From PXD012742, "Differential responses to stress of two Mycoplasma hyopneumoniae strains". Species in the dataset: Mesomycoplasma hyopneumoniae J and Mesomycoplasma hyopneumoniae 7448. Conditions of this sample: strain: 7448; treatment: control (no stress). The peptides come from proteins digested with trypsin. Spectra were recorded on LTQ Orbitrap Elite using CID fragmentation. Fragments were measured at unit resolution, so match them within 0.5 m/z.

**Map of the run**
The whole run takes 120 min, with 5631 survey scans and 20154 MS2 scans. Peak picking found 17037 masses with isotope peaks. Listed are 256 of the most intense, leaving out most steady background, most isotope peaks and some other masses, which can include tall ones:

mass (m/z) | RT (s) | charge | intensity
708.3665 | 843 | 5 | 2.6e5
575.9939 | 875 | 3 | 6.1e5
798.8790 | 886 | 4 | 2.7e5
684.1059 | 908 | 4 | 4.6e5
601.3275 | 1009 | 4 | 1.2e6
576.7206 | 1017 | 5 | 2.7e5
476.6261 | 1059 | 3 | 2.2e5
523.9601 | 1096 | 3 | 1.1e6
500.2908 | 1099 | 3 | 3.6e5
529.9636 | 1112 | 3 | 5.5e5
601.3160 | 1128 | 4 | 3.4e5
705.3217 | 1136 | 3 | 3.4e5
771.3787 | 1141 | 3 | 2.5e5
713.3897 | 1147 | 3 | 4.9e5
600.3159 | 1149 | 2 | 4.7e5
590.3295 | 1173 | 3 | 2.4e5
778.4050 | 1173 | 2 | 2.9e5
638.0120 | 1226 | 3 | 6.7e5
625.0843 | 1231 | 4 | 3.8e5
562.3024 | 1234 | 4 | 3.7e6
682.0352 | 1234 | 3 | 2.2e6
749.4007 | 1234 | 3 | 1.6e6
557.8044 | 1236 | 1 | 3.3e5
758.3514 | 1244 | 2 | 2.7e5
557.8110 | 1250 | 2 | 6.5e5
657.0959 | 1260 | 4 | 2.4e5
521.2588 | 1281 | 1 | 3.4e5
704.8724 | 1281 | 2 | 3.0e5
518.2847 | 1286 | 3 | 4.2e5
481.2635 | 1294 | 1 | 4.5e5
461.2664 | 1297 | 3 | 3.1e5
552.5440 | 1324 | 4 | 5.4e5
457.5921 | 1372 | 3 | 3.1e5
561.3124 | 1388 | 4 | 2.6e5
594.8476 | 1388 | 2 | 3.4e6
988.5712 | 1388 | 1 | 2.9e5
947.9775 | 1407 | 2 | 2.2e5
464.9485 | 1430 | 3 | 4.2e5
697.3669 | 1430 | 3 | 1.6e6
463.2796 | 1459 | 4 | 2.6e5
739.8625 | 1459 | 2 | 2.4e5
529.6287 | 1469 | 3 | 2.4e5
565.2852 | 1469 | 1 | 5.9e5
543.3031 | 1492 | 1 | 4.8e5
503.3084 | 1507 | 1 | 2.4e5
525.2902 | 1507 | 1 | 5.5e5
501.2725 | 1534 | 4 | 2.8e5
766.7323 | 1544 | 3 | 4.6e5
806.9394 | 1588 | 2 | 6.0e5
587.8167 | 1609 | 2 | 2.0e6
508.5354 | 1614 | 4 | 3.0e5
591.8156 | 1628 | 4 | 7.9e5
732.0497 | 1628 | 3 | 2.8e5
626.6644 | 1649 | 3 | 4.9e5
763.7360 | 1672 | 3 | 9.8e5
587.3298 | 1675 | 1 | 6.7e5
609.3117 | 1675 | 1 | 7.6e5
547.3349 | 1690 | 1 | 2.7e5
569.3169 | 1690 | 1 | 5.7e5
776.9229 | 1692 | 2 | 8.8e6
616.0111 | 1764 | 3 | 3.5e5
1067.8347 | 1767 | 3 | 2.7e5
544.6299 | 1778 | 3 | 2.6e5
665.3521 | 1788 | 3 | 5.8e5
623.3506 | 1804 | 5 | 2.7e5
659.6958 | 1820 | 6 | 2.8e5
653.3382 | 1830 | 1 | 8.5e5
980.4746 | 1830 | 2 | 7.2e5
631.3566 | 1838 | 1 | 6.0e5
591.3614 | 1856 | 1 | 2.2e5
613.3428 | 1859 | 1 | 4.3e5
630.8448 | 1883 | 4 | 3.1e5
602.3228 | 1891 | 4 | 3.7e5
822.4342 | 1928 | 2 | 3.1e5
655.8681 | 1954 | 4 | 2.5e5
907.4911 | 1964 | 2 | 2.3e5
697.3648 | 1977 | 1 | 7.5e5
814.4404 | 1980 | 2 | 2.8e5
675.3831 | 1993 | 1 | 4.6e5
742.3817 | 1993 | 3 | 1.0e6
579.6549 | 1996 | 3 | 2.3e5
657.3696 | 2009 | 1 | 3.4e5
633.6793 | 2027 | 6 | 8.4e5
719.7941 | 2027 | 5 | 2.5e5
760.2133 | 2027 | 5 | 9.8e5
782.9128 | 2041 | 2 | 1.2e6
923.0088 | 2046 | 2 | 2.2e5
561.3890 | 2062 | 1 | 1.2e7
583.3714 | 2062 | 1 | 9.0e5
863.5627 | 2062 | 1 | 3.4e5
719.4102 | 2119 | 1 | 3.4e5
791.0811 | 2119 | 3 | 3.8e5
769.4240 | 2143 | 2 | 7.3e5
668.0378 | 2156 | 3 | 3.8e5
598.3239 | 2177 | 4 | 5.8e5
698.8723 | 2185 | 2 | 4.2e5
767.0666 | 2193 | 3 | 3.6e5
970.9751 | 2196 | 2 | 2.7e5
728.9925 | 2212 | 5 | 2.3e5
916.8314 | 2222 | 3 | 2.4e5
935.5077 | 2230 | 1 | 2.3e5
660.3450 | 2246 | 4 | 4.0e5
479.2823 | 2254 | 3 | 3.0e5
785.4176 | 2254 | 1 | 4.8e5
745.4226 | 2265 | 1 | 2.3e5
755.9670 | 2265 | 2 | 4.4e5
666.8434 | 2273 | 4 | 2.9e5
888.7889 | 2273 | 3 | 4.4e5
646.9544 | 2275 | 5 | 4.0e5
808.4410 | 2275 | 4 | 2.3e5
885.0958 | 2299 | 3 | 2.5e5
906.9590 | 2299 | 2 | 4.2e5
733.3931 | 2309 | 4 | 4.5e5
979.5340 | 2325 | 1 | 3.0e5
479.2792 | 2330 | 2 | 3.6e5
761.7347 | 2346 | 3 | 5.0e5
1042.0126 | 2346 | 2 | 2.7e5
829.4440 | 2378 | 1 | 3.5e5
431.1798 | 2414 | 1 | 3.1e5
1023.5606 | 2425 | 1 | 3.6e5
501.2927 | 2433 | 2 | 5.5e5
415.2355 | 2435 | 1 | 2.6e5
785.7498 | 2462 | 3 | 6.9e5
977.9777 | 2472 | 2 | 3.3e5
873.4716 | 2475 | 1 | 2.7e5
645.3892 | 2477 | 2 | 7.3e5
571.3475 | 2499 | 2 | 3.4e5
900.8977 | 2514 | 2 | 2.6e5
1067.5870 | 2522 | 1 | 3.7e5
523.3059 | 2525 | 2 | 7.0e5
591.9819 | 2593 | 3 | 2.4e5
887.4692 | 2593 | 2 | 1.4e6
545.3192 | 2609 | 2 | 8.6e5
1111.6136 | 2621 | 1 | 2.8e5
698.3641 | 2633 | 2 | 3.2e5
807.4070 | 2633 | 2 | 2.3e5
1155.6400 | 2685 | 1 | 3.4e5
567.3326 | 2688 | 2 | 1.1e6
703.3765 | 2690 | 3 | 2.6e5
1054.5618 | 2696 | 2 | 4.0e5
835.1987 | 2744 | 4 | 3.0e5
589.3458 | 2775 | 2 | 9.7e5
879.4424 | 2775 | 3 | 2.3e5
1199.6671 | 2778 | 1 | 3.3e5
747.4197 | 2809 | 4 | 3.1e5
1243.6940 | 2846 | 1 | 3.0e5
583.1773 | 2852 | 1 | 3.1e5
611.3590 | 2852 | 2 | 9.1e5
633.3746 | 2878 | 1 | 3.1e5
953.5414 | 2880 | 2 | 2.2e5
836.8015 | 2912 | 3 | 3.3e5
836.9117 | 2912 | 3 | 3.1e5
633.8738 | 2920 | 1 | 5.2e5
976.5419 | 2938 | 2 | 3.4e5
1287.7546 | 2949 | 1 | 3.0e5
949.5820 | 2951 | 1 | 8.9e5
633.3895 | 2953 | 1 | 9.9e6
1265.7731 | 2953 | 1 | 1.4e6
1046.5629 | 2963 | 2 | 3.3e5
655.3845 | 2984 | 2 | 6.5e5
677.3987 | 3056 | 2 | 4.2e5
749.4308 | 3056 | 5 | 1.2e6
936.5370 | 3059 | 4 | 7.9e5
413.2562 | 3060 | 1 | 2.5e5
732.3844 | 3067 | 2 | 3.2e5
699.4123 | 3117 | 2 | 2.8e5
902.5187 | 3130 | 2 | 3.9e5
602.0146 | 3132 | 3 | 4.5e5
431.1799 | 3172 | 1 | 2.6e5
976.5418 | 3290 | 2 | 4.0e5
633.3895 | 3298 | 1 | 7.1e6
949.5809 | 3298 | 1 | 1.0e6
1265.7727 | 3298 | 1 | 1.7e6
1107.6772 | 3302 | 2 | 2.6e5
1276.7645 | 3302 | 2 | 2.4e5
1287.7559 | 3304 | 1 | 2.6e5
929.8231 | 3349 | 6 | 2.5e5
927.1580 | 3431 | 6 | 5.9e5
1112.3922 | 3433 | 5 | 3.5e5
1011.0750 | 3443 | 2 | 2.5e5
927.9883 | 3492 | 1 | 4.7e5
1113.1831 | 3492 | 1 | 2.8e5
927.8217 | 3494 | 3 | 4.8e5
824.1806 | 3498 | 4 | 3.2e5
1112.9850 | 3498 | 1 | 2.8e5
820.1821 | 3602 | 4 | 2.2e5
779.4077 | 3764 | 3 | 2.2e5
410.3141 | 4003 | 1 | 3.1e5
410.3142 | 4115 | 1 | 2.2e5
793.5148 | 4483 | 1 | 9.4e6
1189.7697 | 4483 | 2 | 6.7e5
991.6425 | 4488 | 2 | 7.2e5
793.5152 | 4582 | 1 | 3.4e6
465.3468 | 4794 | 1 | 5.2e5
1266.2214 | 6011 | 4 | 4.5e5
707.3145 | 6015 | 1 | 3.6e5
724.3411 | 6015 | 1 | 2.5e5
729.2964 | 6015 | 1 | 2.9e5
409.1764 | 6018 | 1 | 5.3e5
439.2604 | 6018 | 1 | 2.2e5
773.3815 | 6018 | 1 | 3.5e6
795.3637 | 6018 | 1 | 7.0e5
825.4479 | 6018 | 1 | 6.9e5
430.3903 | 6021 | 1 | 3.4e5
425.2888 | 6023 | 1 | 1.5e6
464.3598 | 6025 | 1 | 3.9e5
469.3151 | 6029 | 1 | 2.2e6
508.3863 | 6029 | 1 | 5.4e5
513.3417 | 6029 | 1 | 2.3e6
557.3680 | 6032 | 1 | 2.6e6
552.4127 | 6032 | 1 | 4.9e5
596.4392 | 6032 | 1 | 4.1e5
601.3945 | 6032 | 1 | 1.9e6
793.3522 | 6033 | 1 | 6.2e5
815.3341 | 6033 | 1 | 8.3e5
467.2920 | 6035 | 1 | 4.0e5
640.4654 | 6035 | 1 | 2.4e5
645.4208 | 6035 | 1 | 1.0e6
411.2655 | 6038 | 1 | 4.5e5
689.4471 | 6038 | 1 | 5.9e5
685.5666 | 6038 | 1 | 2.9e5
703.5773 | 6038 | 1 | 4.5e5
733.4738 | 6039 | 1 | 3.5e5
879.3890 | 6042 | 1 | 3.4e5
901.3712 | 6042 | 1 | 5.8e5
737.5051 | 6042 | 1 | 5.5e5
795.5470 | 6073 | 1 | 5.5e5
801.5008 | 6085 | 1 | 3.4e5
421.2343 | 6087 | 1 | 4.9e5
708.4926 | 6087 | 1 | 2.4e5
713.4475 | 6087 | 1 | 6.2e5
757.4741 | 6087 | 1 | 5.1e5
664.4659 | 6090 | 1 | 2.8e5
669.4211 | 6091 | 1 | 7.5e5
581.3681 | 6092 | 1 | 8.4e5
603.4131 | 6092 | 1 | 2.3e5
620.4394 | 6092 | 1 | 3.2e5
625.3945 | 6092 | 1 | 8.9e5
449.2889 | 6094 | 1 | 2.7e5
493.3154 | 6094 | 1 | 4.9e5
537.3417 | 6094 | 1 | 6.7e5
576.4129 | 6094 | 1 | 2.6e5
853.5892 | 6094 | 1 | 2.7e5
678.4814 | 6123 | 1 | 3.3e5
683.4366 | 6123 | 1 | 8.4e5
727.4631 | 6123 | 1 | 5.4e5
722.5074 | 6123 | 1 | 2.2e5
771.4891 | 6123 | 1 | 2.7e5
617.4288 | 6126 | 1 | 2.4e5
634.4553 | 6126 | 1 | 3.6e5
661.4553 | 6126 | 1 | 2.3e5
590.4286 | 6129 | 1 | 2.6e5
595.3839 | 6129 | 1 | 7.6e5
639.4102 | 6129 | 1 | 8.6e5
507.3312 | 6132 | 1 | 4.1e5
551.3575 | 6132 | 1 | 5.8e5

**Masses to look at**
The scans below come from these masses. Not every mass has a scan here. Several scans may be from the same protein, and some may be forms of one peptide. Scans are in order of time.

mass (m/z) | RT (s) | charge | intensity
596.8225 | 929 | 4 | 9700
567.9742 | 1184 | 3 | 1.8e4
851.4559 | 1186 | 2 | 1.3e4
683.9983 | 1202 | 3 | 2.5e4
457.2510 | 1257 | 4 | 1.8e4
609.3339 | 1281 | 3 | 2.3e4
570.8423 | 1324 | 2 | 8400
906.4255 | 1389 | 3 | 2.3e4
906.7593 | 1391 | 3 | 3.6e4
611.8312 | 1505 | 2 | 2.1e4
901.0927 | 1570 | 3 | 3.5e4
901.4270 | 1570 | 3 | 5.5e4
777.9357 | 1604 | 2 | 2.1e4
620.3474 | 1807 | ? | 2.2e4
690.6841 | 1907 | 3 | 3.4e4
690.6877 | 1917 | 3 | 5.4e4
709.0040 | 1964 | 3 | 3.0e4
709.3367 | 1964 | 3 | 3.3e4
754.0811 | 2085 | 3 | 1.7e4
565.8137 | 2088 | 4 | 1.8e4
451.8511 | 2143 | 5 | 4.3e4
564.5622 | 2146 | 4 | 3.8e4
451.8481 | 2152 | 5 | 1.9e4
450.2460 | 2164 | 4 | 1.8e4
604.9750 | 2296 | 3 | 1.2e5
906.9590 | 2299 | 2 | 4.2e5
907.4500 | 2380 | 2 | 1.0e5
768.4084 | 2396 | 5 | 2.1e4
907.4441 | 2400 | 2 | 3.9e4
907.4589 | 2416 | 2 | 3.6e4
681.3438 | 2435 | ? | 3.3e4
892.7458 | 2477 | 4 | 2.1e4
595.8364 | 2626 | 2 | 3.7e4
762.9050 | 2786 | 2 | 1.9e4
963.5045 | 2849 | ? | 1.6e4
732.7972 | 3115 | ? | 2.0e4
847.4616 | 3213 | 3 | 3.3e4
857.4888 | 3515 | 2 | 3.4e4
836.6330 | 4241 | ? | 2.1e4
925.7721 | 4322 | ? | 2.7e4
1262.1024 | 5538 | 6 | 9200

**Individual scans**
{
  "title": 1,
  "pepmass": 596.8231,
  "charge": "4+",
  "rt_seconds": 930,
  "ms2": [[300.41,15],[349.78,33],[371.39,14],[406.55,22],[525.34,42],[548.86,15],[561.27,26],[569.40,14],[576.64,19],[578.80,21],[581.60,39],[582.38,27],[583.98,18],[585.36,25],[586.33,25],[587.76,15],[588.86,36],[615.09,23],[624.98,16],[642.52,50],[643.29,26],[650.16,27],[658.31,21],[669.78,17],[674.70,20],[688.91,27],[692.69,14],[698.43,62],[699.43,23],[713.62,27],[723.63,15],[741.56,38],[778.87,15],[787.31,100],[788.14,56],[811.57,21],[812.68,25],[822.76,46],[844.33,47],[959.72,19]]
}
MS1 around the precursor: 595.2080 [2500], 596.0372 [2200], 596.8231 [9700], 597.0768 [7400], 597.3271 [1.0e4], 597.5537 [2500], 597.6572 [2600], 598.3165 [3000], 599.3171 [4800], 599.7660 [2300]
Suggested sequence: unassigned

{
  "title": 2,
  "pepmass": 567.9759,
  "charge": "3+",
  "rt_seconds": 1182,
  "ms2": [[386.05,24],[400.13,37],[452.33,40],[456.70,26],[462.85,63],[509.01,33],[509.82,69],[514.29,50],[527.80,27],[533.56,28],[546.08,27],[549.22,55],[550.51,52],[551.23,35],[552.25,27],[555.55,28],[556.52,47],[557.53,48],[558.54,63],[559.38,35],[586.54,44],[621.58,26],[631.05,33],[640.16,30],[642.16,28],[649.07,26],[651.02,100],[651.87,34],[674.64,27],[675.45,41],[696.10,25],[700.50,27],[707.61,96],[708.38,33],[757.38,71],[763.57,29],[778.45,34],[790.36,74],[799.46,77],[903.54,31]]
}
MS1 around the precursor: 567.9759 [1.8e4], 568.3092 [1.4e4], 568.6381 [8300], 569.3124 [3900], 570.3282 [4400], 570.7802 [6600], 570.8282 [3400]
Suggested sequence: KQEISNVLDESQIAK [0.99]
Peak annotations: 400.13 b7 2+ | 452.33 y8 2+ | 456.70 b8 2+ | 514.29 b9 2+ | 675.45 y6 | 700.50 b6 | 778.45 b14 2+ | 790.36 y7 | 799.46 b7 | 903.54 y8

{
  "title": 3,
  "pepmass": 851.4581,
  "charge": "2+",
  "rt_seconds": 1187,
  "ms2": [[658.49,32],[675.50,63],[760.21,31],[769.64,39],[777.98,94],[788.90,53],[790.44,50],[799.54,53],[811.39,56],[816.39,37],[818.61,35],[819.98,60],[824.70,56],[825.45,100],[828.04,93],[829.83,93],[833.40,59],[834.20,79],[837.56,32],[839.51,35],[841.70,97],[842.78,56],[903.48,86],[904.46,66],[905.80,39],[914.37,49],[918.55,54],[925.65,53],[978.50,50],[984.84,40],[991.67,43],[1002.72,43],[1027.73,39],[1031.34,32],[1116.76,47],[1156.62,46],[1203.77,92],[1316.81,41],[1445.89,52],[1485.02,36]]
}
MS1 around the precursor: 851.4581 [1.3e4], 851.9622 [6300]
The same neutral mass as scan 2, in a different charge state and at about the same time. Shared peaks include scan 2's b7, y6, y7 and y8.
Suggested sequence: KQEISNVLDESQIAK [0.99]
Peak annotations: 675.50 y6 | 790.44 y7 | 799.54 b7 | 903.48 y8 | 1002.72 y9 | 1027.73 b9 | 1116.76 y10 | 1156.62 b10 | 1203.77 y11 | 1316.81 y12 | 1445.89 y13 | 1485.02 b13

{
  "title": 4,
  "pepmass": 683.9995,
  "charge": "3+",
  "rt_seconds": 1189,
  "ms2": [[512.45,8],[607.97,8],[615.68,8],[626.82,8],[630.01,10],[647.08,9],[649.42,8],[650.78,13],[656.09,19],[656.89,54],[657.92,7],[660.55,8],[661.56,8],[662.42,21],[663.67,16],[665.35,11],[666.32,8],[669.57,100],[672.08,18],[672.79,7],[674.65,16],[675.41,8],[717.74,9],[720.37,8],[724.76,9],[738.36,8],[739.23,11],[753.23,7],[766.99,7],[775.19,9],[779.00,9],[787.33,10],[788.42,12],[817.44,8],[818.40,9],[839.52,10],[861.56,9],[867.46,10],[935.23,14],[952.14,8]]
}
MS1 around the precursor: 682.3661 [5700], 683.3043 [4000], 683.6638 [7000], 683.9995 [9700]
Suggested sequence: LKYQQNYLMEQGDYQK via the M+1 peak [0.55]
Peak annotations: 661.56 b5 | 738.36 y6 | 867.46 y7 | 952.14 b15 2+

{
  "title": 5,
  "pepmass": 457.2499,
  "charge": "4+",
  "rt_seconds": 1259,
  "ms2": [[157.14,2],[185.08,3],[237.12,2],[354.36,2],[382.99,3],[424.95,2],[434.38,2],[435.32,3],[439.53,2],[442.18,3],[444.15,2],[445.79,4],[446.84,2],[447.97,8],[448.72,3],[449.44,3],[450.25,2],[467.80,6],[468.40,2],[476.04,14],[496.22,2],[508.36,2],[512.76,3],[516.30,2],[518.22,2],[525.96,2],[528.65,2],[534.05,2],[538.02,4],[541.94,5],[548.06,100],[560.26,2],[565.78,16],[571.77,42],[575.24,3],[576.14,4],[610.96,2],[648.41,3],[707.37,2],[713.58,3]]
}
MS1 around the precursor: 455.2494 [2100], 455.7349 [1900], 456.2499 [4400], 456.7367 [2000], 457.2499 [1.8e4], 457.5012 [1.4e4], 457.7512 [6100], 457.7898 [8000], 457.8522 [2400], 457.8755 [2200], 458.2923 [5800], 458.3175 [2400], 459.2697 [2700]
Suggested sequence: LASEFKSEVKIFNGEK [0.99]
Peak annotations: 185.08 b2 | 467.80 y8 2+ | 476.04 y12 3+ | 496.22 b9 2+ | 548.06 y14 3+ or b5 | 565.78 y15-H2O 3+ | 571.77 y15 3+ | 713.58 y12 2+

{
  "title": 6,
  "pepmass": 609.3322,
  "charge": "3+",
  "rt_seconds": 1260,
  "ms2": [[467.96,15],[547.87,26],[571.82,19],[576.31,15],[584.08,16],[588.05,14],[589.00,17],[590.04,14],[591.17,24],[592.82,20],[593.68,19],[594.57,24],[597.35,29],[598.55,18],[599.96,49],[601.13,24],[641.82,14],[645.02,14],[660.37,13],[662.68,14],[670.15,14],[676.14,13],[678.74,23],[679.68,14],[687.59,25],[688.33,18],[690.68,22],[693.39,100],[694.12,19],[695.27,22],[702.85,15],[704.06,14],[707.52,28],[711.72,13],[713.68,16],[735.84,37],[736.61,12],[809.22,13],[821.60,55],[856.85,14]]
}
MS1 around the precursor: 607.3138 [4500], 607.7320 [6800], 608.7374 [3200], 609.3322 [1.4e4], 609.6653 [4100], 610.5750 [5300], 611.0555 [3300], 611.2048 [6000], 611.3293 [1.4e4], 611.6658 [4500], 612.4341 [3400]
Suggested sequence: LASEFKSEVKIFNGEK [0.99]
Peak annotations: 467.96 y8 2+ | 594.57 y5 | 690.68 b12 2+ | 707.52 y6 | 713.68 y12 2+ | 821.60 y14 2+

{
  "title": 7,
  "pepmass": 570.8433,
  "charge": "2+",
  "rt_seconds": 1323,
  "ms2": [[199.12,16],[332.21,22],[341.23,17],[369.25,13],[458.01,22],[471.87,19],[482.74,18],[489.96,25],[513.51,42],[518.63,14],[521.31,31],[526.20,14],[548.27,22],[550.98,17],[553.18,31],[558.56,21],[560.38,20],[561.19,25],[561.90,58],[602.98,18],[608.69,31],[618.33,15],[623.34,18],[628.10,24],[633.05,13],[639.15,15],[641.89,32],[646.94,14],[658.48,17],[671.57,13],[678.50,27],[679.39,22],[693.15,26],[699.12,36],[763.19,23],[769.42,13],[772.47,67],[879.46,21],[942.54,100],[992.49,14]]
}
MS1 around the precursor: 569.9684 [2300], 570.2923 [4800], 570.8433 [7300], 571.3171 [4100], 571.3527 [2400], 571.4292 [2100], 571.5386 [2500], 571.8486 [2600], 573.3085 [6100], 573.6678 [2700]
Suggested sequence: VVGINNLVNAK [0.99]
Peak annotations: 199.12 b2 | 332.21 y3 | 341.23 a4 | 369.25 b4 | 471.87 y9 2+ | 521.31 y10 2+ | 561.90 precursor-H2O 2+ | 658.48 y6 | 772.47 y7 | 942.54 y9

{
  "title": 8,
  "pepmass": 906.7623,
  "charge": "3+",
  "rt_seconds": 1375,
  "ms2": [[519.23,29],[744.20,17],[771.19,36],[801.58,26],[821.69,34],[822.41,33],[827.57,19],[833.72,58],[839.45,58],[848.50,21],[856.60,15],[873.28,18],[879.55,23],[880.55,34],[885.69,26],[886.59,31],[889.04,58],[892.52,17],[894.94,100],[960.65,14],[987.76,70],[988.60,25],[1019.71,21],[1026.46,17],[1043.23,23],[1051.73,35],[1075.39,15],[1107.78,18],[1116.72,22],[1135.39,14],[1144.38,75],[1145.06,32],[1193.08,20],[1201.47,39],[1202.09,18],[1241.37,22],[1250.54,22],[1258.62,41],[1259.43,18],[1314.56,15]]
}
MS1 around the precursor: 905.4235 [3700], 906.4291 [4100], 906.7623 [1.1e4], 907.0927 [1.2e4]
Suggested sequence: TTNN[Deamidated]GQQM[Oxidation]GQTGSSQGFESLEPFKK [0.30] / TTNNGQQM[Oxidation]GQTGSSQ[Deamidated]GFESLEPFKK [0.20] / TTNNGQQM[Oxidation]GQTGSSQGFESLEPFKK via the M+1 peak [0.15] / TTNNGQQM[Oxidation]GQ[Deamidated]TGSSQGFESLEPFKK [0.10]
Peak annotations, assuming the first: 519.23 y4 | 744.20 y20 3+ | 771.19 y14 2+ | 801.58 y22 3+ | 821.69 y15 2+ | 839.45 y23 3+ | 848.50 y7 | 873.28 y24 3+ | 885.69 y16 2+ | 892.52 b8 | 987.76 y18 2+ | 1051.73 y19 2+ | 1144.38 y21 2+ | 1201.47 y22 2+ | 1258.62 y23 2+

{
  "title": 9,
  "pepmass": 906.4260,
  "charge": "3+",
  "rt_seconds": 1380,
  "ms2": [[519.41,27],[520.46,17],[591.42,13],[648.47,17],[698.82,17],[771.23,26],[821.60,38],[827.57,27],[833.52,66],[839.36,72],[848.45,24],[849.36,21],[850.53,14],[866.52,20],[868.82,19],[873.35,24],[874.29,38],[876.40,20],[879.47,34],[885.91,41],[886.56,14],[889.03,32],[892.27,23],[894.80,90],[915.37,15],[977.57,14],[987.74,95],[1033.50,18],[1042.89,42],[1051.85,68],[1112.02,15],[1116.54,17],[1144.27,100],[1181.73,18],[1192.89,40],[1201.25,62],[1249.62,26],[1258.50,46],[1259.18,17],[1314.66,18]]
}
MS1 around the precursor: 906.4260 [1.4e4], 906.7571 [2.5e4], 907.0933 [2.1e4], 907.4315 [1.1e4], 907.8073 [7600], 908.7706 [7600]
Suggested sequence: TTNNGQQM[Oxidation]GQTGSSQGFESLEPFKK [0.99]
Peak annotations: 519.41 y4 | 591.42 y10 2+ | 648.47 y5 | 698.82 y12 2+ | 771.23 y14 2+ | 821.60 y15 2+ | 839.36 y23 3+ | 848.45 y7 | 873.35 b8-H2O | 874.29 b8-NH3 | 876.40 y16-H2O 2+ | 885.91 y16 2+ | 977.57 y8 | 987.74 y18 2+ | 1051.85 y19 2+ | 1144.27 y21 2+ | 1181.73 y10 | 1201.25 y22 2+ | 1258.50 y23 2+

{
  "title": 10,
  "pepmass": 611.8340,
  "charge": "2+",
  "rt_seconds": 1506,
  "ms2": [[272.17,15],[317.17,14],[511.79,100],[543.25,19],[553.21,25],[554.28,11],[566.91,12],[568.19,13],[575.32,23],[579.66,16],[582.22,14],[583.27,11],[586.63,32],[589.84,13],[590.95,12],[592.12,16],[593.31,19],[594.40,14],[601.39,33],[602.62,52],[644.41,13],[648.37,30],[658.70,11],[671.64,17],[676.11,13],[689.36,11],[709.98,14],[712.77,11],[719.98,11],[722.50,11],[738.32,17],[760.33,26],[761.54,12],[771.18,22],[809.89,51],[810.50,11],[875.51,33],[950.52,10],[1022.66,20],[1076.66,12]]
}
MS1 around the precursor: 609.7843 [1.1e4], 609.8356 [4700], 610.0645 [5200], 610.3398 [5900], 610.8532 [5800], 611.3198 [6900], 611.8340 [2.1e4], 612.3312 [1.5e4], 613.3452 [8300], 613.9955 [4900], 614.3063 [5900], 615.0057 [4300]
Suggested sequence: SIM[Oxidation]NIM[Oxidation]ALGIK [0.99]
Peak annotations: 317.17 y3 | 511.79 y9 2+ | 575.32 b5 | 602.62 precursor-H2O 2+ | 648.37 y6 | 875.51 y8 | 1022.66 y9 | 1076.66 b10

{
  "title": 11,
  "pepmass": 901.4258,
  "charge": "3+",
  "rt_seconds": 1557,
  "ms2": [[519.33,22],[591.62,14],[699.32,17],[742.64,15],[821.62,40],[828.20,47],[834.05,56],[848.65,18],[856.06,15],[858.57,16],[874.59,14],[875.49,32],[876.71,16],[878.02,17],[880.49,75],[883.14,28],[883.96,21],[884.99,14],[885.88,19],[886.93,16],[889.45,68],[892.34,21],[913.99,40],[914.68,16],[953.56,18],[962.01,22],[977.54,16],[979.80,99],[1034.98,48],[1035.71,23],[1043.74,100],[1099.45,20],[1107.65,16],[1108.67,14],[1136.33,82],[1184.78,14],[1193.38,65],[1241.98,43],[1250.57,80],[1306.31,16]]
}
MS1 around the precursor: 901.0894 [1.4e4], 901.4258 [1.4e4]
Suggested sequence: TTNN[Deamidated]GQQMGQTGSSQGFESLEPFKK [0.35] / TTNNGQQMGQTGSSQGFESLEPFKK via the M+1 peak [0.25] / TTNNGQQMGQTGSSQ[Deamidated]GFESLEPFKK [0.15] / TTNNGQQMGQ[Deamidated]TGSSQGFESLEPFKK [0.05]
Peak annotations, assuming the first: 519.33 y4 | 591.62 y10 2+ | 699.32 y12 2+ | 742.64 y13 2+ | 821.62 y15 2+ | 834.05 y23 3+ | 848.65 y7 | 885.88 y16 2+ | 913.99 y17 2+ | 977.54 y8 | 979.80 y18 2+ | 1043.74 y19 2+ | 1107.65 y20 2+ or y9-NH3 | 1136.33 y21 2+ | 1184.78 y22-H2O 2+ | 1193.38 y22 2+ | 1250.57 y23 2+

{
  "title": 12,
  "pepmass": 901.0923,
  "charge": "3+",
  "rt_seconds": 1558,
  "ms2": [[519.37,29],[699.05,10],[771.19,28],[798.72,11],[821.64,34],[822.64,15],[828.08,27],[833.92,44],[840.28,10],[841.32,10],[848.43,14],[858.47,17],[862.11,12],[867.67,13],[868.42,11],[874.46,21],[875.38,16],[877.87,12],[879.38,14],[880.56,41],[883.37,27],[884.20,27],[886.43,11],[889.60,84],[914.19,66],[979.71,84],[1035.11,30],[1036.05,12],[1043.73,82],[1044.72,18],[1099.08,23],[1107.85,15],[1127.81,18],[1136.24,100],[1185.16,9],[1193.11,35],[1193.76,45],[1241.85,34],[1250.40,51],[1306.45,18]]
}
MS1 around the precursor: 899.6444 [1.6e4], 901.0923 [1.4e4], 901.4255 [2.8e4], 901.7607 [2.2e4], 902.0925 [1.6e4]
Relative to scan 9, the neutral mass is about 16.00 Da lighter. The peaks in common include that scan's y4, y7, y12 2+, y14 2+ and y15 2+. Moved by the same mass, divided by the ion's charge: that scan's y18 2+ to 979.71, y19 2+ to 1043.73, y21 2+ to 1136.24, y22 2+ to 1193.11, y23 2+ to 1250.40.
Suggested sequence: TTNNGQQMGQTGSSQGFESLEPFKK [0.99]
Peak annotations: 519.37 y4 | 699.05 y12 2+ | 771.19 y14 2+ | 821.64 y15 2+ | 833.92 y23 3+ | 848.43 y7 | 867.67 y24 3+ | 914.19 y17 2+ | 979.71 y18 2+ | 1043.73 y19 2+ | 1107.85 y20 2+ | 1136.24 y21 2+ | 1193.11 y22 2+ | 1250.40 y23 2+

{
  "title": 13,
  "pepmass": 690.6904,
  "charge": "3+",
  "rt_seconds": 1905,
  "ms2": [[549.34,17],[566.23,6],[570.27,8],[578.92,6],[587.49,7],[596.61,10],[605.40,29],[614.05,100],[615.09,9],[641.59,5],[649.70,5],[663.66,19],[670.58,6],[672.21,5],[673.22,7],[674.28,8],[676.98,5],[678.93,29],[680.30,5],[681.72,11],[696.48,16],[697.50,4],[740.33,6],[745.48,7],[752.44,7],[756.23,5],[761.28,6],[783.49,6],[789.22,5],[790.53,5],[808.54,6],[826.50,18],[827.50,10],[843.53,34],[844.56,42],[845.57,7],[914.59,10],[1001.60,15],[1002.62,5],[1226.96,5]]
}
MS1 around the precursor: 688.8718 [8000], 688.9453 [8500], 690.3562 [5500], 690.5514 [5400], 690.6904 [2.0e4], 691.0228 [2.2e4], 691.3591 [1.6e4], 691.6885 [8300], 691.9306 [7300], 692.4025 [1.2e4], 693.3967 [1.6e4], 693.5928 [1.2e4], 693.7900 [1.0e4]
Suggested sequence: EKSSQGQVPQSAFFFQVR [0.90]
Peak annotations: 549.34 y4 | 578.92 b11 2+ | 614.05 y10 2+ | 663.66 y11 2+ | 678.93 b13-H2O 2+ | 696.48 y5 | 697.50 y5 iso1 | 745.48 b7 | 752.44 b14-H2O 2+ | 756.23 y13 2+ | 843.53 y6 | 844.56 b8 | 845.57 b8 iso1 | 914.59 y7 | 1001.60 y8 | 1002.62 y8 iso1

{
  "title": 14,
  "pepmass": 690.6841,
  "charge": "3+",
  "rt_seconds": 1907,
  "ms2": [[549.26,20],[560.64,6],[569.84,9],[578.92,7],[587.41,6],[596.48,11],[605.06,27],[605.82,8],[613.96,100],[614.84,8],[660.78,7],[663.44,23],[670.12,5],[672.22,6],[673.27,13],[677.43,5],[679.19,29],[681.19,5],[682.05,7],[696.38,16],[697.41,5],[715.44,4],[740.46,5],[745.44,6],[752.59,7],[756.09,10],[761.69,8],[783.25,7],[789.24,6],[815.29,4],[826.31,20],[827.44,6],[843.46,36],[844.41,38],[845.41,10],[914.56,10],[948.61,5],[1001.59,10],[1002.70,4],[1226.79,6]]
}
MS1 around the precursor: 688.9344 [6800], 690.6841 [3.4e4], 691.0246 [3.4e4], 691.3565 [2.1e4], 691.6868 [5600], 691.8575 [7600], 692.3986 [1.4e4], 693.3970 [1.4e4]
The same precursor as scan 13 and at about the same time. Recurring here: scan 13's y4, y5, y6, y7, y8, y10 2+, y11 2+ and y13 2+.
Suggested sequence: EKSSQGQVPQSAFFFQVR [0.99]
Peak annotations: 549.26 y4 | 569.84 b11-H2O 2+ | 578.92 b11 2+ | 613.96 y10 2+ | 663.44 y11 2+ | 696.38 y5 | 697.41 y5 iso1 | 745.44 b7 | 756.09 y13 2+ | 761.69 b14 2+ | 843.46 y6 | 844.41 b8 | 845.41 b8 iso1 | 914.56 y7 | 948.61 b17 2+ | 1001.59 y8 | 1002.70 y8 iso1 | 1226.79 y10

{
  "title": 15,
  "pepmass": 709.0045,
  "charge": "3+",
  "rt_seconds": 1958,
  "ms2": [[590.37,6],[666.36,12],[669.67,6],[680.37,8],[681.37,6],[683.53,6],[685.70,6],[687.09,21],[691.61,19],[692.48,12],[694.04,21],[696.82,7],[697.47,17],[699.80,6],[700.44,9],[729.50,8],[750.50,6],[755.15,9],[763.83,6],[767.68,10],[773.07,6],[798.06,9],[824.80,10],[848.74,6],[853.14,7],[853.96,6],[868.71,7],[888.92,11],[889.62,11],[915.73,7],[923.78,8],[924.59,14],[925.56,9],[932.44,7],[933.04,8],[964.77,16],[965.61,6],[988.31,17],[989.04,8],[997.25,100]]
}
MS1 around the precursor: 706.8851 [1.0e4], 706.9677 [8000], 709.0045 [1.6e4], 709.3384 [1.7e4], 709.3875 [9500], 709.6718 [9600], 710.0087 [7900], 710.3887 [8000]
Suggested sequence: YNLSFKNDKLYFNESEN [0.99]
Peak annotations: 687.09 y11 2+ | 694.04 b11 2+ | 767.68 b12 2+ | 824.80 b13 2+ or y13 2+ | 888.92 b14 2+ | 924.59 y15 2+ | 932.44 b15 2+ | 997.25 b16 2+

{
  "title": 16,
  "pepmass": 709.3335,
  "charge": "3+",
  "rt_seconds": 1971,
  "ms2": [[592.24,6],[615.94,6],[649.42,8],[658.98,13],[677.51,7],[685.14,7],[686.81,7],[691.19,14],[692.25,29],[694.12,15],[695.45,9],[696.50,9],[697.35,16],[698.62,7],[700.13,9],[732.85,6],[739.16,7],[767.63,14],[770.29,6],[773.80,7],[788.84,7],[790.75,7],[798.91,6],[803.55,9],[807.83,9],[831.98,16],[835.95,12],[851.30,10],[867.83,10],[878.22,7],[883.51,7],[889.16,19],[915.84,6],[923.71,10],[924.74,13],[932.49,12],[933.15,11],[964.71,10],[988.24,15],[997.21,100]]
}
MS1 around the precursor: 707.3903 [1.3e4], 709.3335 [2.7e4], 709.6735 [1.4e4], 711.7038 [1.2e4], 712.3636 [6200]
Relative to scan 15, this peptide measures about 0.99 Da heavier. Shared peaks include scan 15's b16 2+, y11 2+ and y15 2+.
Suggested sequence: YN[Deamidated]LSFKNDKLYFNESEN [0.50] / YNLSFKNDKLYFNESEN via the M+1 peak [0.30] / YNLSFKN[Deamidated]DKLYFNESEN [0.05]
Deamidation and a 13C precursor both add about 1 Da.
Peak annotations, assuming the first: 592.24 y5 | 686.81 y11 2+ | 739.16 y6 | 851.30 b7-NH3 | 867.83 y14 2+ | 924.74 y15 2+ | 933.15 b15 2+ | 997.21 b16 2+

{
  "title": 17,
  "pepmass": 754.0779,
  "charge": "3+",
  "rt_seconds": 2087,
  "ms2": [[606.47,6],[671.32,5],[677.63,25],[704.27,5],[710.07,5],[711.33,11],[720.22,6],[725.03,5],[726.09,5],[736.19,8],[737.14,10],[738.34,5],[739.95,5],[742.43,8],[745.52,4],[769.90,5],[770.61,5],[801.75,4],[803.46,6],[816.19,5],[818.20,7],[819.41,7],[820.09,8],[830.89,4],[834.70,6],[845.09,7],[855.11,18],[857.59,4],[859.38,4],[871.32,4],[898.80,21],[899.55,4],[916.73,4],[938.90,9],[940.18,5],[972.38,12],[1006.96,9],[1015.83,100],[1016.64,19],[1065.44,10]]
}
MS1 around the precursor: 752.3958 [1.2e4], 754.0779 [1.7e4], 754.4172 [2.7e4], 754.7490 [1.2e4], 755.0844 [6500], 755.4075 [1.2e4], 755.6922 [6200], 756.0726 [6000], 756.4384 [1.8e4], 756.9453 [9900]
Suggested sequence: MVSFSAVVIDKLGFHARPASK [0.99]
Peak annotations: 606.47 y11 2+ | 677.63 y19 3+ | 769.90 y14 2+ | 803.46 b8-H2O | 855.11 y16 2+ | 898.80 y17 2+ | 972.38 y18 2+ | 1015.83 y19 2+ | 1065.44 y20 2+

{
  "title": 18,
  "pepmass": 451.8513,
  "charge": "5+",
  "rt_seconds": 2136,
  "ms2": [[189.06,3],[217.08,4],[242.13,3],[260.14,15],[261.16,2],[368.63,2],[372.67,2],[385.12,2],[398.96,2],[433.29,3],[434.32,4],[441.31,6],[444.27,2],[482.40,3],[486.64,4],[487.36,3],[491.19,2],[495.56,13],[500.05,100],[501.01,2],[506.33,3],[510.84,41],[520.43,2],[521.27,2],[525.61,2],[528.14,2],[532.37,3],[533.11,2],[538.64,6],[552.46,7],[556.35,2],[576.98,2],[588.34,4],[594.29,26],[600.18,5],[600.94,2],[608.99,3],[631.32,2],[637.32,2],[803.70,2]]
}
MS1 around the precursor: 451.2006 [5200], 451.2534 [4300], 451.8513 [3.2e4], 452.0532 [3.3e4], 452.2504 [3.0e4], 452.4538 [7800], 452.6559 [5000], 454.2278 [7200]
Suggested sequence: SELKSHNLGHLLEFFKDIK [0.99]
Peak annotations: 189.06 a2 | 217.08 b2 | 260.14 y2 | 441.31 b4-NH3 | 552.46 b10 2+ | 576.98 y9 2+ | 594.29 y15-H2O 3+ | 608.99 b11 2+ | 803.70 b14 2+

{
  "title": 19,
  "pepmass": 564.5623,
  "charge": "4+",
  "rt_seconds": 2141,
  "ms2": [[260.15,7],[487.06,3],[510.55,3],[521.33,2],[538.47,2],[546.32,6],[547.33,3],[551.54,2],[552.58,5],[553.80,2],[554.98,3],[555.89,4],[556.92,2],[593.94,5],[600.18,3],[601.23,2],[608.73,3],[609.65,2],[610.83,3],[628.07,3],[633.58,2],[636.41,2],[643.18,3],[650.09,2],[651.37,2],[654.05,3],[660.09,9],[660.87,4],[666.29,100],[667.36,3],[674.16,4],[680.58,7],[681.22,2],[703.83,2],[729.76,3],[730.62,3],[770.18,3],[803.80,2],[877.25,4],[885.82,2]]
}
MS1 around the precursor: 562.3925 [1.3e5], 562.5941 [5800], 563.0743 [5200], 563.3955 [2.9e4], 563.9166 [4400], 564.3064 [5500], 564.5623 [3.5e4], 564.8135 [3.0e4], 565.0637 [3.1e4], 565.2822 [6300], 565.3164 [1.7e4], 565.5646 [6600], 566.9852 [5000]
Suggested sequence: SELKSHNLGHLLEFFKDIK [0.99]
Peak annotations: 260.15 y2 | 660.09 b17-H2O 3+ | 666.29 b17 3+

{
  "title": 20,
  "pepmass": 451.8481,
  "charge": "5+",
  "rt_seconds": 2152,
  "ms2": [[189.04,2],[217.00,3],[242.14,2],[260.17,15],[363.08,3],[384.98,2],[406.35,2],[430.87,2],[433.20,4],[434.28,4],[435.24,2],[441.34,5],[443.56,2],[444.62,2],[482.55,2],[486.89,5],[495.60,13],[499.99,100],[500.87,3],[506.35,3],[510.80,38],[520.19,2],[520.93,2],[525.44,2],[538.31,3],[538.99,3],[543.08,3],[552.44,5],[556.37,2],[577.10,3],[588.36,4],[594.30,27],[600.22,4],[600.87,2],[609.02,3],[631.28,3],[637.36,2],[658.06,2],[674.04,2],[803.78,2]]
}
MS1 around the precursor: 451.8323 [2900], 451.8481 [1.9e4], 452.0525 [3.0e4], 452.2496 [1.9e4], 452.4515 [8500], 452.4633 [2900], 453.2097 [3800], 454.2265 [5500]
Same precursor as scan 18 and at about the same time. Recurring here: scan 18's b2, b10 2+, b11 2+, y2 and y9 2+.
Suggested sequence: SELKSHNLGHLLEFFKDIK [0.99]
Peak annotations: 189.04 a2 | 217.00 b2 | 242.14 y2-H2O | 260.17 y2 | 552.44 b10 2+ | 577.10 y9 2+ | 594.30 y15-H2O 3+ | 609.02 b11 2+

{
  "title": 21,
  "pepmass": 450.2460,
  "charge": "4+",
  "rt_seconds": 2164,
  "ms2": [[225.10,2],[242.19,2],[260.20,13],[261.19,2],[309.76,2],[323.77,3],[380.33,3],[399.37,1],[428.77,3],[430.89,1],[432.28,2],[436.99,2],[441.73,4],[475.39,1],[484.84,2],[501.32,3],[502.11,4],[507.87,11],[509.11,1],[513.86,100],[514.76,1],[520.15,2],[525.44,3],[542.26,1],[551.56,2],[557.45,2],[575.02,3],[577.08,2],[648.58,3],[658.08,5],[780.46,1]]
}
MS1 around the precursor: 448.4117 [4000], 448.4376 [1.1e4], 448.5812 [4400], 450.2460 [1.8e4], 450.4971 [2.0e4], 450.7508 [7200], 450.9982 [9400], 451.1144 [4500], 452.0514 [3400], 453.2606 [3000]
Relative to scan 20, the neutral mass is about 457.25 Da lighter. Shared peaks include scan 20's y2 and y9 2+. Shifted by that mass, divided by the ion's charge: that scan's b10 2+ to 323.77 (b6 2+ here), b11 2+ to 380.33 (b7 2+ here).
Suggested sequence: SHNLGHLLEFFKDIK [0.99]
Peak annotations: 225.10 b2 | 260.20 y2 | 323.77 b6 2+ | 380.33 b7 2+ | 436.99 b8 2+ | 501.32 b9 2+ | 507.87 b13-H2O 3+ | 513.86 b13 3+ | 525.44 y13 3+ | 575.02 b10 2+ | 577.08 y9 2+ | 648.58 b11 2+

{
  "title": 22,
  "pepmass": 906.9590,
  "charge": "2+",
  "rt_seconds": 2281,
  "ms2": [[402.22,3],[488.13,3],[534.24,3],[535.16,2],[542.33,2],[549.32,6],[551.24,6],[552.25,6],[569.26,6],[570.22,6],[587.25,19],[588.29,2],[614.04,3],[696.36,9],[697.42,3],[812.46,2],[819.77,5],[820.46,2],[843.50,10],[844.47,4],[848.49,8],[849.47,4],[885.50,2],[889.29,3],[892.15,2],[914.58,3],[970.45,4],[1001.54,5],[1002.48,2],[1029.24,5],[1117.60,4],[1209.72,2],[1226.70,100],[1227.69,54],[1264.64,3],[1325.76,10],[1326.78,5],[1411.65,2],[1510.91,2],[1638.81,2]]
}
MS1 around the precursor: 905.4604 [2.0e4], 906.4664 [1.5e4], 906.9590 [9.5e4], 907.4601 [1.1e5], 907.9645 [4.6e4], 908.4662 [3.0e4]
Relative to scan 14, this peptide measures about 257.13 Da lighter. Recurring here: scan 14's y4, y5, y6, y7, y8, y10 and y10 2+. Shifted by that mass: that scan's b7 to 488.13 (b5 here), b8 to 587.25 (b6 here).
Suggested sequence: SSQGQVPQSAFFFQVR [0.99]
Peak annotations: 402.22 y3 | 488.13 b5 | 549.32 y4 | 569.26 b6-H2O | 587.25 b6 | 588.29 b6 iso1 | 614.04 y10 2+ | 696.36 y5 | 697.42 y5 iso1 | 812.46 b8 | 843.50 y6 | 844.47 y6 iso1 | 914.58 y7 | 970.45 b10 | 1001.54 y8 | 1002.48 y8 iso1 | 1117.60 b11 | 1209.72 y10-NH3 | 1226.70 y10 | 1227.69 y10 iso1 | 1264.64 b12 | 1325.76 y11 | 1326.78 y11 iso1 | 1411.65 b13 | 1638.81 b15

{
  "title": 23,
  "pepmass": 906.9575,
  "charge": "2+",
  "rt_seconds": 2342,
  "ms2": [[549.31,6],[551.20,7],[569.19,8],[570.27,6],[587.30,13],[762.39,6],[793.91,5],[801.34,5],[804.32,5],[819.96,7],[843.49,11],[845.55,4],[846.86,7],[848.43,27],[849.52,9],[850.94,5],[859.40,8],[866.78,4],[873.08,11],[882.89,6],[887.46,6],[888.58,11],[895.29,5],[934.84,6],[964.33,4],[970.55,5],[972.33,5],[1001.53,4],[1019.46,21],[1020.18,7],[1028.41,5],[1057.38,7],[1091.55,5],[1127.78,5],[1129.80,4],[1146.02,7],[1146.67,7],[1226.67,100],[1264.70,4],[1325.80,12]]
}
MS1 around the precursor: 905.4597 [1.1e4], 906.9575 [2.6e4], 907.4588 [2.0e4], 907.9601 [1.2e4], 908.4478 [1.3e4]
The same precursor as scan 22. Recurring here: scan 22's b6, b10, b12, y4, y6, y8, y10 and y11.
Suggested sequence: SSQGQVPQSAFFFQVR [0.90]
Peak annotations: 549.31 y4 | 569.19 b6-H2O | 587.30 b6 | 819.96 y14 2+ | 843.49 y6 | 970.55 b10 | 1001.53 y8 | 1226.67 y10 | 1264.70 b12 | 1325.80 y11

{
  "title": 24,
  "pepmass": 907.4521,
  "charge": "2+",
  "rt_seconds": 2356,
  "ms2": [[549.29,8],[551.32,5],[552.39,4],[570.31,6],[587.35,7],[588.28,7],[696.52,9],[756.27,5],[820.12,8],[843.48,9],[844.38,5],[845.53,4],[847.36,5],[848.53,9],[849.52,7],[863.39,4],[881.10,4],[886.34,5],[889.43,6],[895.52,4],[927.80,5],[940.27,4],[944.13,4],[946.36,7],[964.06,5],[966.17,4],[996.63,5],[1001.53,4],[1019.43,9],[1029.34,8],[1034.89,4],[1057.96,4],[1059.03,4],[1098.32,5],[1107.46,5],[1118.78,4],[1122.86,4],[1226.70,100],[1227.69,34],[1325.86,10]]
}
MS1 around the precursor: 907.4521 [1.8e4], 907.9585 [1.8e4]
Suggested sequence: SSQGQVPQSAFFFQVR via the M+1 peak [0.45] / SSQGQ[Deamidated]VPQSAFFFQVR [0.25] / SSQ[Deamidated]GQVPQSAFFFQVR [0.15]
Peak annotations, assuming the first: 549.29 y4 | 570.31 b6-NH3 | 587.35 b6 | 696.52 y5 | 820.12 y14 2+ | 843.48 y6 | 844.38 y6 iso1 | 1001.53 y8 | 1226.70 y10 | 1227.69 y10 iso1 | 1325.86 y11

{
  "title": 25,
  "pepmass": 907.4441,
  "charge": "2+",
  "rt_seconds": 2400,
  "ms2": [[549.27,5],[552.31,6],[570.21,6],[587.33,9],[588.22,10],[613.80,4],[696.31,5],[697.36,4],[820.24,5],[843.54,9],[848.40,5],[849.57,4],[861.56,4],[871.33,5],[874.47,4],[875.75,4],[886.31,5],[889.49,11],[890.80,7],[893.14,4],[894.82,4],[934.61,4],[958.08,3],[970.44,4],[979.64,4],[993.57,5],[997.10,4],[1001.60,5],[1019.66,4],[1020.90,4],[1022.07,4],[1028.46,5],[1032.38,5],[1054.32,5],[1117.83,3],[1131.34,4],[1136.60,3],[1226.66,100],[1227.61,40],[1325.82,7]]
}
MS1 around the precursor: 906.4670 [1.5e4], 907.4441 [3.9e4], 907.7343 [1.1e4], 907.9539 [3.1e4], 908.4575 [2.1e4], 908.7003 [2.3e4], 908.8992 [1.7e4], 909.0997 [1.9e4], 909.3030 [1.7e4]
Suggested sequence: SSQGQVPQSAFFFQVR via the M+1 peak [0.70] / SSQGQ[Deamidated]VPQSAFFFQVR [0.10] / SSQ[Deamidated]GQVPQSAFFFQVR [0.05]
Peak annotations, assuming the first: 549.27 y4 | 570.21 b6-NH3 | 587.33 b6 | 696.31 y5 | 843.54 y6 | 970.44 b10 | 1001.60 y8 | 1226.66 y10 | 1227.61 y10 iso1 | 1325.82 y11

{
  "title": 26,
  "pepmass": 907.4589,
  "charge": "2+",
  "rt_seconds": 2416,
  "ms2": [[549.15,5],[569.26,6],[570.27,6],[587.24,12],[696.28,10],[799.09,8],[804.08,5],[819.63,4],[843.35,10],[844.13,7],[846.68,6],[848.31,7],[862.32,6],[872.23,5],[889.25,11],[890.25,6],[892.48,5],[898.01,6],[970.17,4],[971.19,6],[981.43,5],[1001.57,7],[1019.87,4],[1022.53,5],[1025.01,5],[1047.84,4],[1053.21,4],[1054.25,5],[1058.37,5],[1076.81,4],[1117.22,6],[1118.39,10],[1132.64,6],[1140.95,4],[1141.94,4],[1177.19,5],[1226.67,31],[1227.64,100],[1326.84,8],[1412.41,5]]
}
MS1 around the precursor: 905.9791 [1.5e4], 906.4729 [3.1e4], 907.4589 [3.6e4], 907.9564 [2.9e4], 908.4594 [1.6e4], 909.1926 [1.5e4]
Suggested sequence: SSQGQVPQSAFFFQVR via the M+1 peak [0.60] / SSQGQVPQ[Deamidated]SAFFFQVR [0.30]
Deamidation and a 13C precursor both add about 1 Da.
Peak annotations, assuming the first: 549.15 y4 | 569.26 b6-H2O | 587.24 b6 | 696.28 y5 | 843.35 y6 | 898.01 precursor-H2O 2+ | 1001.57 y8 | 1226.67 y10

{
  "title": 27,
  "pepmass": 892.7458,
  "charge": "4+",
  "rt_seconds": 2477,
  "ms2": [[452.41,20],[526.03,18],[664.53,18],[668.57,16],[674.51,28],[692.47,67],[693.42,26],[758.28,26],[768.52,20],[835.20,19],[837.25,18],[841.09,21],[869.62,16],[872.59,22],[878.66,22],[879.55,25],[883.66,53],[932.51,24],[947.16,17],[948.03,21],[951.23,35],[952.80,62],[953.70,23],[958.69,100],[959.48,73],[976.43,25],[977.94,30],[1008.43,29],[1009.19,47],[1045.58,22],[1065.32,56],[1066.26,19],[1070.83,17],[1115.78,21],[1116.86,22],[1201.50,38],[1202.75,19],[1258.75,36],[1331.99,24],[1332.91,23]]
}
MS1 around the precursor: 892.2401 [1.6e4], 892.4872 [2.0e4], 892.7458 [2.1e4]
Suggested sequence: no reliable match

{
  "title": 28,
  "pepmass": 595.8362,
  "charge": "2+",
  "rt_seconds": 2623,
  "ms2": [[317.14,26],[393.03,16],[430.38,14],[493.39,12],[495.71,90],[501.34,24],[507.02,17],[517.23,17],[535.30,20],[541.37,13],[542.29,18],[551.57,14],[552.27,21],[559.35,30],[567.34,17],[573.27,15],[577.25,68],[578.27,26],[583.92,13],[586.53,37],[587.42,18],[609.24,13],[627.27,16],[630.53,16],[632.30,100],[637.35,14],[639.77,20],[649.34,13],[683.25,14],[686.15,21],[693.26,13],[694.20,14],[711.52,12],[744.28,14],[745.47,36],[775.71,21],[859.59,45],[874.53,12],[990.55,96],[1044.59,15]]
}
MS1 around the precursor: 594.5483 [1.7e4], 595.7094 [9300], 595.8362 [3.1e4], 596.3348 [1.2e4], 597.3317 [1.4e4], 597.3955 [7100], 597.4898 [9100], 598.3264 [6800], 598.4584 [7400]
Against scan 10, this peptide measures about 32.00 Da lighter. Recurring here: scan 10's y3. Shifted by that mass, divided by the ion's charge: scan 10's b10 to 1044.59, y9 to 990.55, y9 2+ to 495.71.
Suggested sequence: SIMNIMALGIK [0.99]
Peak annotations: 317.14 y3 | 430.38 y4 | 495.71 y9 2+ | 501.34 y5 | 541.37 b5-H2O | 542.29 b5-NH3 | 552.27 y10 2+ | 559.35 b5 | 586.53 precursor-H2O 2+ | 632.30 y6 | 744.28 b7-NH3 | 745.47 y7 | 859.59 y8 | 874.53 b8 | 990.55 y9 | 1044.59 b10

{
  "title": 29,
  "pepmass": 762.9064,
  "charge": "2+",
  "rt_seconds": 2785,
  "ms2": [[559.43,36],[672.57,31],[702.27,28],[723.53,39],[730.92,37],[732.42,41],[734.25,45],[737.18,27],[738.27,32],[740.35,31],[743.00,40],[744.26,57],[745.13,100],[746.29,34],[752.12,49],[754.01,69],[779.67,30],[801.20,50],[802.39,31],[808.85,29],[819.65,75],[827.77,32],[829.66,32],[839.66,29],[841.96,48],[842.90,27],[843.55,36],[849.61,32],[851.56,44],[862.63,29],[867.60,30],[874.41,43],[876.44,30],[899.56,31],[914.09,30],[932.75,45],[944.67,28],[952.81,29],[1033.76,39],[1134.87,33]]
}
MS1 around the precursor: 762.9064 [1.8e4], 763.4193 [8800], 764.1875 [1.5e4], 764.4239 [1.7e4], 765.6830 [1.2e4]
Suggested sequence: M[Oxidation]ENTTLFLDIIAK [0.99]
Peak annotations: 559.43 y5 | 672.57 y6 | 754.01 precursor-H2O 2+ | 819.65 y7 | 932.75 y8 | 1033.76 y9 | 1134.87 y10

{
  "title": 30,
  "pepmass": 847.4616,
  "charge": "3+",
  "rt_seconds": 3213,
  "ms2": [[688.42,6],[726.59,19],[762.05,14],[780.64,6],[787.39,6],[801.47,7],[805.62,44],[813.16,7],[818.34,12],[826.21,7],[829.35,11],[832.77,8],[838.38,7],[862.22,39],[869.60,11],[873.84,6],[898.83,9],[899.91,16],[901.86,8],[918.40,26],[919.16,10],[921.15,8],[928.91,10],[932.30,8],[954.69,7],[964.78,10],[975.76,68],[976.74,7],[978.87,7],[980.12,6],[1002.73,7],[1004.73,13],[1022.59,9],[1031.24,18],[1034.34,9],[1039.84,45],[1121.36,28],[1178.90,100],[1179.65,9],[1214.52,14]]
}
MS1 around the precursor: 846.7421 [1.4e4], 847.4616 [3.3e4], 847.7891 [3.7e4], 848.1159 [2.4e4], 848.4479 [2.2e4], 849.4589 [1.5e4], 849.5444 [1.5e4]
Suggested sequence: LADYQNLLSAGISDTKIFSELNK [0.90]
Peak annotations: 726.59 y13 2+ | 762.05 y14 2+ | 801.47 b7-NH3 | 805.62 y15 2+ | 818.34 b7 | 862.22 y16 2+ | 918.40 y17 2+ | 975.76 y18 2+ | 1039.84 y19 2+ | 1121.36 y20 2+ | 1178.90 y21 2+ | 1214.52 y22 2+

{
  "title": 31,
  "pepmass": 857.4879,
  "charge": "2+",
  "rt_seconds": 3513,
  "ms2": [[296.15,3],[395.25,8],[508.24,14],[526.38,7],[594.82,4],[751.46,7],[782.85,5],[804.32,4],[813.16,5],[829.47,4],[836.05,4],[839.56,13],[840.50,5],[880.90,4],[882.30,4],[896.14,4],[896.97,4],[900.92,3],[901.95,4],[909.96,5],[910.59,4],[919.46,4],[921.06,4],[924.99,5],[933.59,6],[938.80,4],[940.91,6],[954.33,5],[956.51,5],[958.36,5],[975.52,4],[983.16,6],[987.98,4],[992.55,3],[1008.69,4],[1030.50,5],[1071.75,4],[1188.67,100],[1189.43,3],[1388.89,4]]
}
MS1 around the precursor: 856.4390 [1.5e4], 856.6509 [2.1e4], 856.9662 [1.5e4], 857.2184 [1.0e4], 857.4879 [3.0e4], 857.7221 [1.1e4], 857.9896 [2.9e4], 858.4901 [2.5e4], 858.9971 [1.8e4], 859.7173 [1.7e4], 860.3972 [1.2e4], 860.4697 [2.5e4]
Suggested sequence: LVLSIPSAYSIFYLK [0.90]
Peak annotations: 395.25 b4-H2O | 508.24 b5-H2O | 526.38 b5 | 594.82 y10 2+ | 751.46 y13 2+ | 933.59 y7 | 1188.67 y10 | 1388.89 y12

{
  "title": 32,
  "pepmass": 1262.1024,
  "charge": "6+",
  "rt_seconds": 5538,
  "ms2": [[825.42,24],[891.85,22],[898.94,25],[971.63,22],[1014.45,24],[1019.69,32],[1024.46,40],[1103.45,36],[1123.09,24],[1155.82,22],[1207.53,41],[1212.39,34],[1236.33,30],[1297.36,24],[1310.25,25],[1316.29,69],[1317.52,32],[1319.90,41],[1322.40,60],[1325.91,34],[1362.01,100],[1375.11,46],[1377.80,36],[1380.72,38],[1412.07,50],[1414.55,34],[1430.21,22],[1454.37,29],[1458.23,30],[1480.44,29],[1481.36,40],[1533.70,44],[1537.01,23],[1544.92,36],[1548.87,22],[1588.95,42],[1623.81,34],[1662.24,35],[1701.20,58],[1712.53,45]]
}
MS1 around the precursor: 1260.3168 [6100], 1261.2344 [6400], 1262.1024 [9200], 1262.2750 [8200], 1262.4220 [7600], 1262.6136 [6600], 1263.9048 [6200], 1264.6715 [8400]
Suggested sequence: unassigned

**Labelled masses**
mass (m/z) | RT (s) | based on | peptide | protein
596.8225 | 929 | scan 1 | unassigned | -
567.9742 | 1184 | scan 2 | KQEISNVLDESQIAK | clpB
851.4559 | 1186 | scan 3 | KQEISNVLDESQIAK | clpB
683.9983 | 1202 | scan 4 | LKYQQNYLMEQGDYQK via the M+1 peak (uncertain) | clpB, if the peptide is right
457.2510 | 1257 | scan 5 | LASEFKSEVKIFNGEK | ptsH
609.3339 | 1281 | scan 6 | LASEFKSEVKIFNGEK | ptsH
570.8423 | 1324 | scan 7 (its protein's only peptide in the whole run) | VVGINNLVNAK | ABC transporter ATP-binding protein (Q4A851) (rests on one peptide)
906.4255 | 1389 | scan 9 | TTNNGQQM[Oxidation]GQTGSSQGFESLEPFKK | Adhesin like-protein P146 (Q4A764)
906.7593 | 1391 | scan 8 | TTNN[Deamidated]GQQM[Oxidation]GQTGSSQGFESLEPFKK (only a guess) | Adhesin like-protein P146 (Q4A764), if the peptide is right
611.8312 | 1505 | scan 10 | SIM[Oxidation]NIM[Oxidation]ALGIK | ptsH
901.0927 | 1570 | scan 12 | TTNNGQQMGQTGSSQGFESLEPFKK | Adhesin like-protein P146 (Q4A764)
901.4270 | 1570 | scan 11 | TTNN[Deamidated]GQQMGQTGSSQGFESLEPFKK (modification uncertain) | Adhesin like-protein P146 (Q4A764)
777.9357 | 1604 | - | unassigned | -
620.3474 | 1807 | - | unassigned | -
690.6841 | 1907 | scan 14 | EKSSQGQVPQSAFFFQVR | Adhesin like-protein P146 (Q4A764)
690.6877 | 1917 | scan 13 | EKSSQGQVPQSAFFFQVR | Adhesin like-protein P146 (Q4A764)
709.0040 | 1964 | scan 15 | YNLSFKNDKLYFNESEN | clpB
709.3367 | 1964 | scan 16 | YN[Deamidated]LSFKNDKLYFNESEN (uncertain) | clpB
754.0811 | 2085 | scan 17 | MVSFSAVVIDKLGFHARPASK | ptsH
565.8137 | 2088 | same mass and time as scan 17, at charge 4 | MVSFSAVVIDKLGFHARPASK | ptsH
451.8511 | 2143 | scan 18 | SELKSHNLGHLLEFFKDIK | pmsR
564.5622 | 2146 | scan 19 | SELKSHNLGHLLEFFKDIK | pmsR
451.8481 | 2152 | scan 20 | SELKSHNLGHLLEFFKDIK | pmsR
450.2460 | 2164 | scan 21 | SHNLGHLLEFFKDIK | pmsR
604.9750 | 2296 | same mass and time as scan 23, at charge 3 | SSQGQVPQSAFFFQVR | Adhesin like-protein P146 (Q4A764)
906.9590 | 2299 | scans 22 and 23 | SSQGQVPQSAFFFQVR | Adhesin like-protein P146 (Q4A764)
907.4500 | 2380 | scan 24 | SSQGQVPQSAFFFQVR via the M+1 peak (modification uncertain) | Adhesin like-protein P146 (Q4A764)
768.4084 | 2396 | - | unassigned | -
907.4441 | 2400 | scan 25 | SSQGQVPQSAFFFQVR via the M+1 peak (modification uncertain) | Adhesin like-protein P146 (Q4A764)
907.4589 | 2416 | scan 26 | SSQGQVPQSAFFFQVR via the M+1 peak (uncertain) | Adhesin like-protein P146 (Q4A764)
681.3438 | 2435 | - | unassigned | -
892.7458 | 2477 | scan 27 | unassigned | -
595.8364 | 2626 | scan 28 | SIMNIMALGIK | ptsH
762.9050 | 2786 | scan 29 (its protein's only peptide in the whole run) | M[Oxidation]ENTTLFLDIIAK | hit (rests on one peptide)
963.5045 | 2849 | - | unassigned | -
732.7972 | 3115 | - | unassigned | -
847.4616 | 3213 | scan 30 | LADYQNLLSAGISDTKIFSELNK | Adhesin like-protein P146 (Q4A764)
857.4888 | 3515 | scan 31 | LVLSIPSAYSIFYLK | Adhesin like-protein P146 (Q4A764)
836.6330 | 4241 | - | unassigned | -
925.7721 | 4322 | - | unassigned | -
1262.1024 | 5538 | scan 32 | unassigned | -

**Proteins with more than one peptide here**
- Scans 2, 3, 15 and 16: 2 peptides of ATP-dependent protease binding protein (clpB, Q4A8R1). These scans cover residues 361-375 and 676-692 of its 692 residues. Scan 4 may belong here too.
- Scans 5, 6, 10, 17 and 28: 3 peptides of Phosphocarrier protein HPr (ptsH, Q4A7B7). These scans cover residues 1-21, 25-40 and 46-56 of its 89 residues.
- Scans 9, 11, 12, 13, 14, 22, 23, 24, 25, 26, 30 and 31: 5 peptides of Adhesin like-protein P146 (MHP7448_0663, Q4A764). These scans cover residues 887-909, 1154-1168, 1177-1201 and 1261-1278 of its 1326 residues. Scan 8 may belong here too.
- Scans 18, 19, 20 and 21: 2 peptides of peptide-methionine (R)-S-oxide reductase (pmsR, Q4A7J4). These scans cover residues 127-145 of its 145 residues.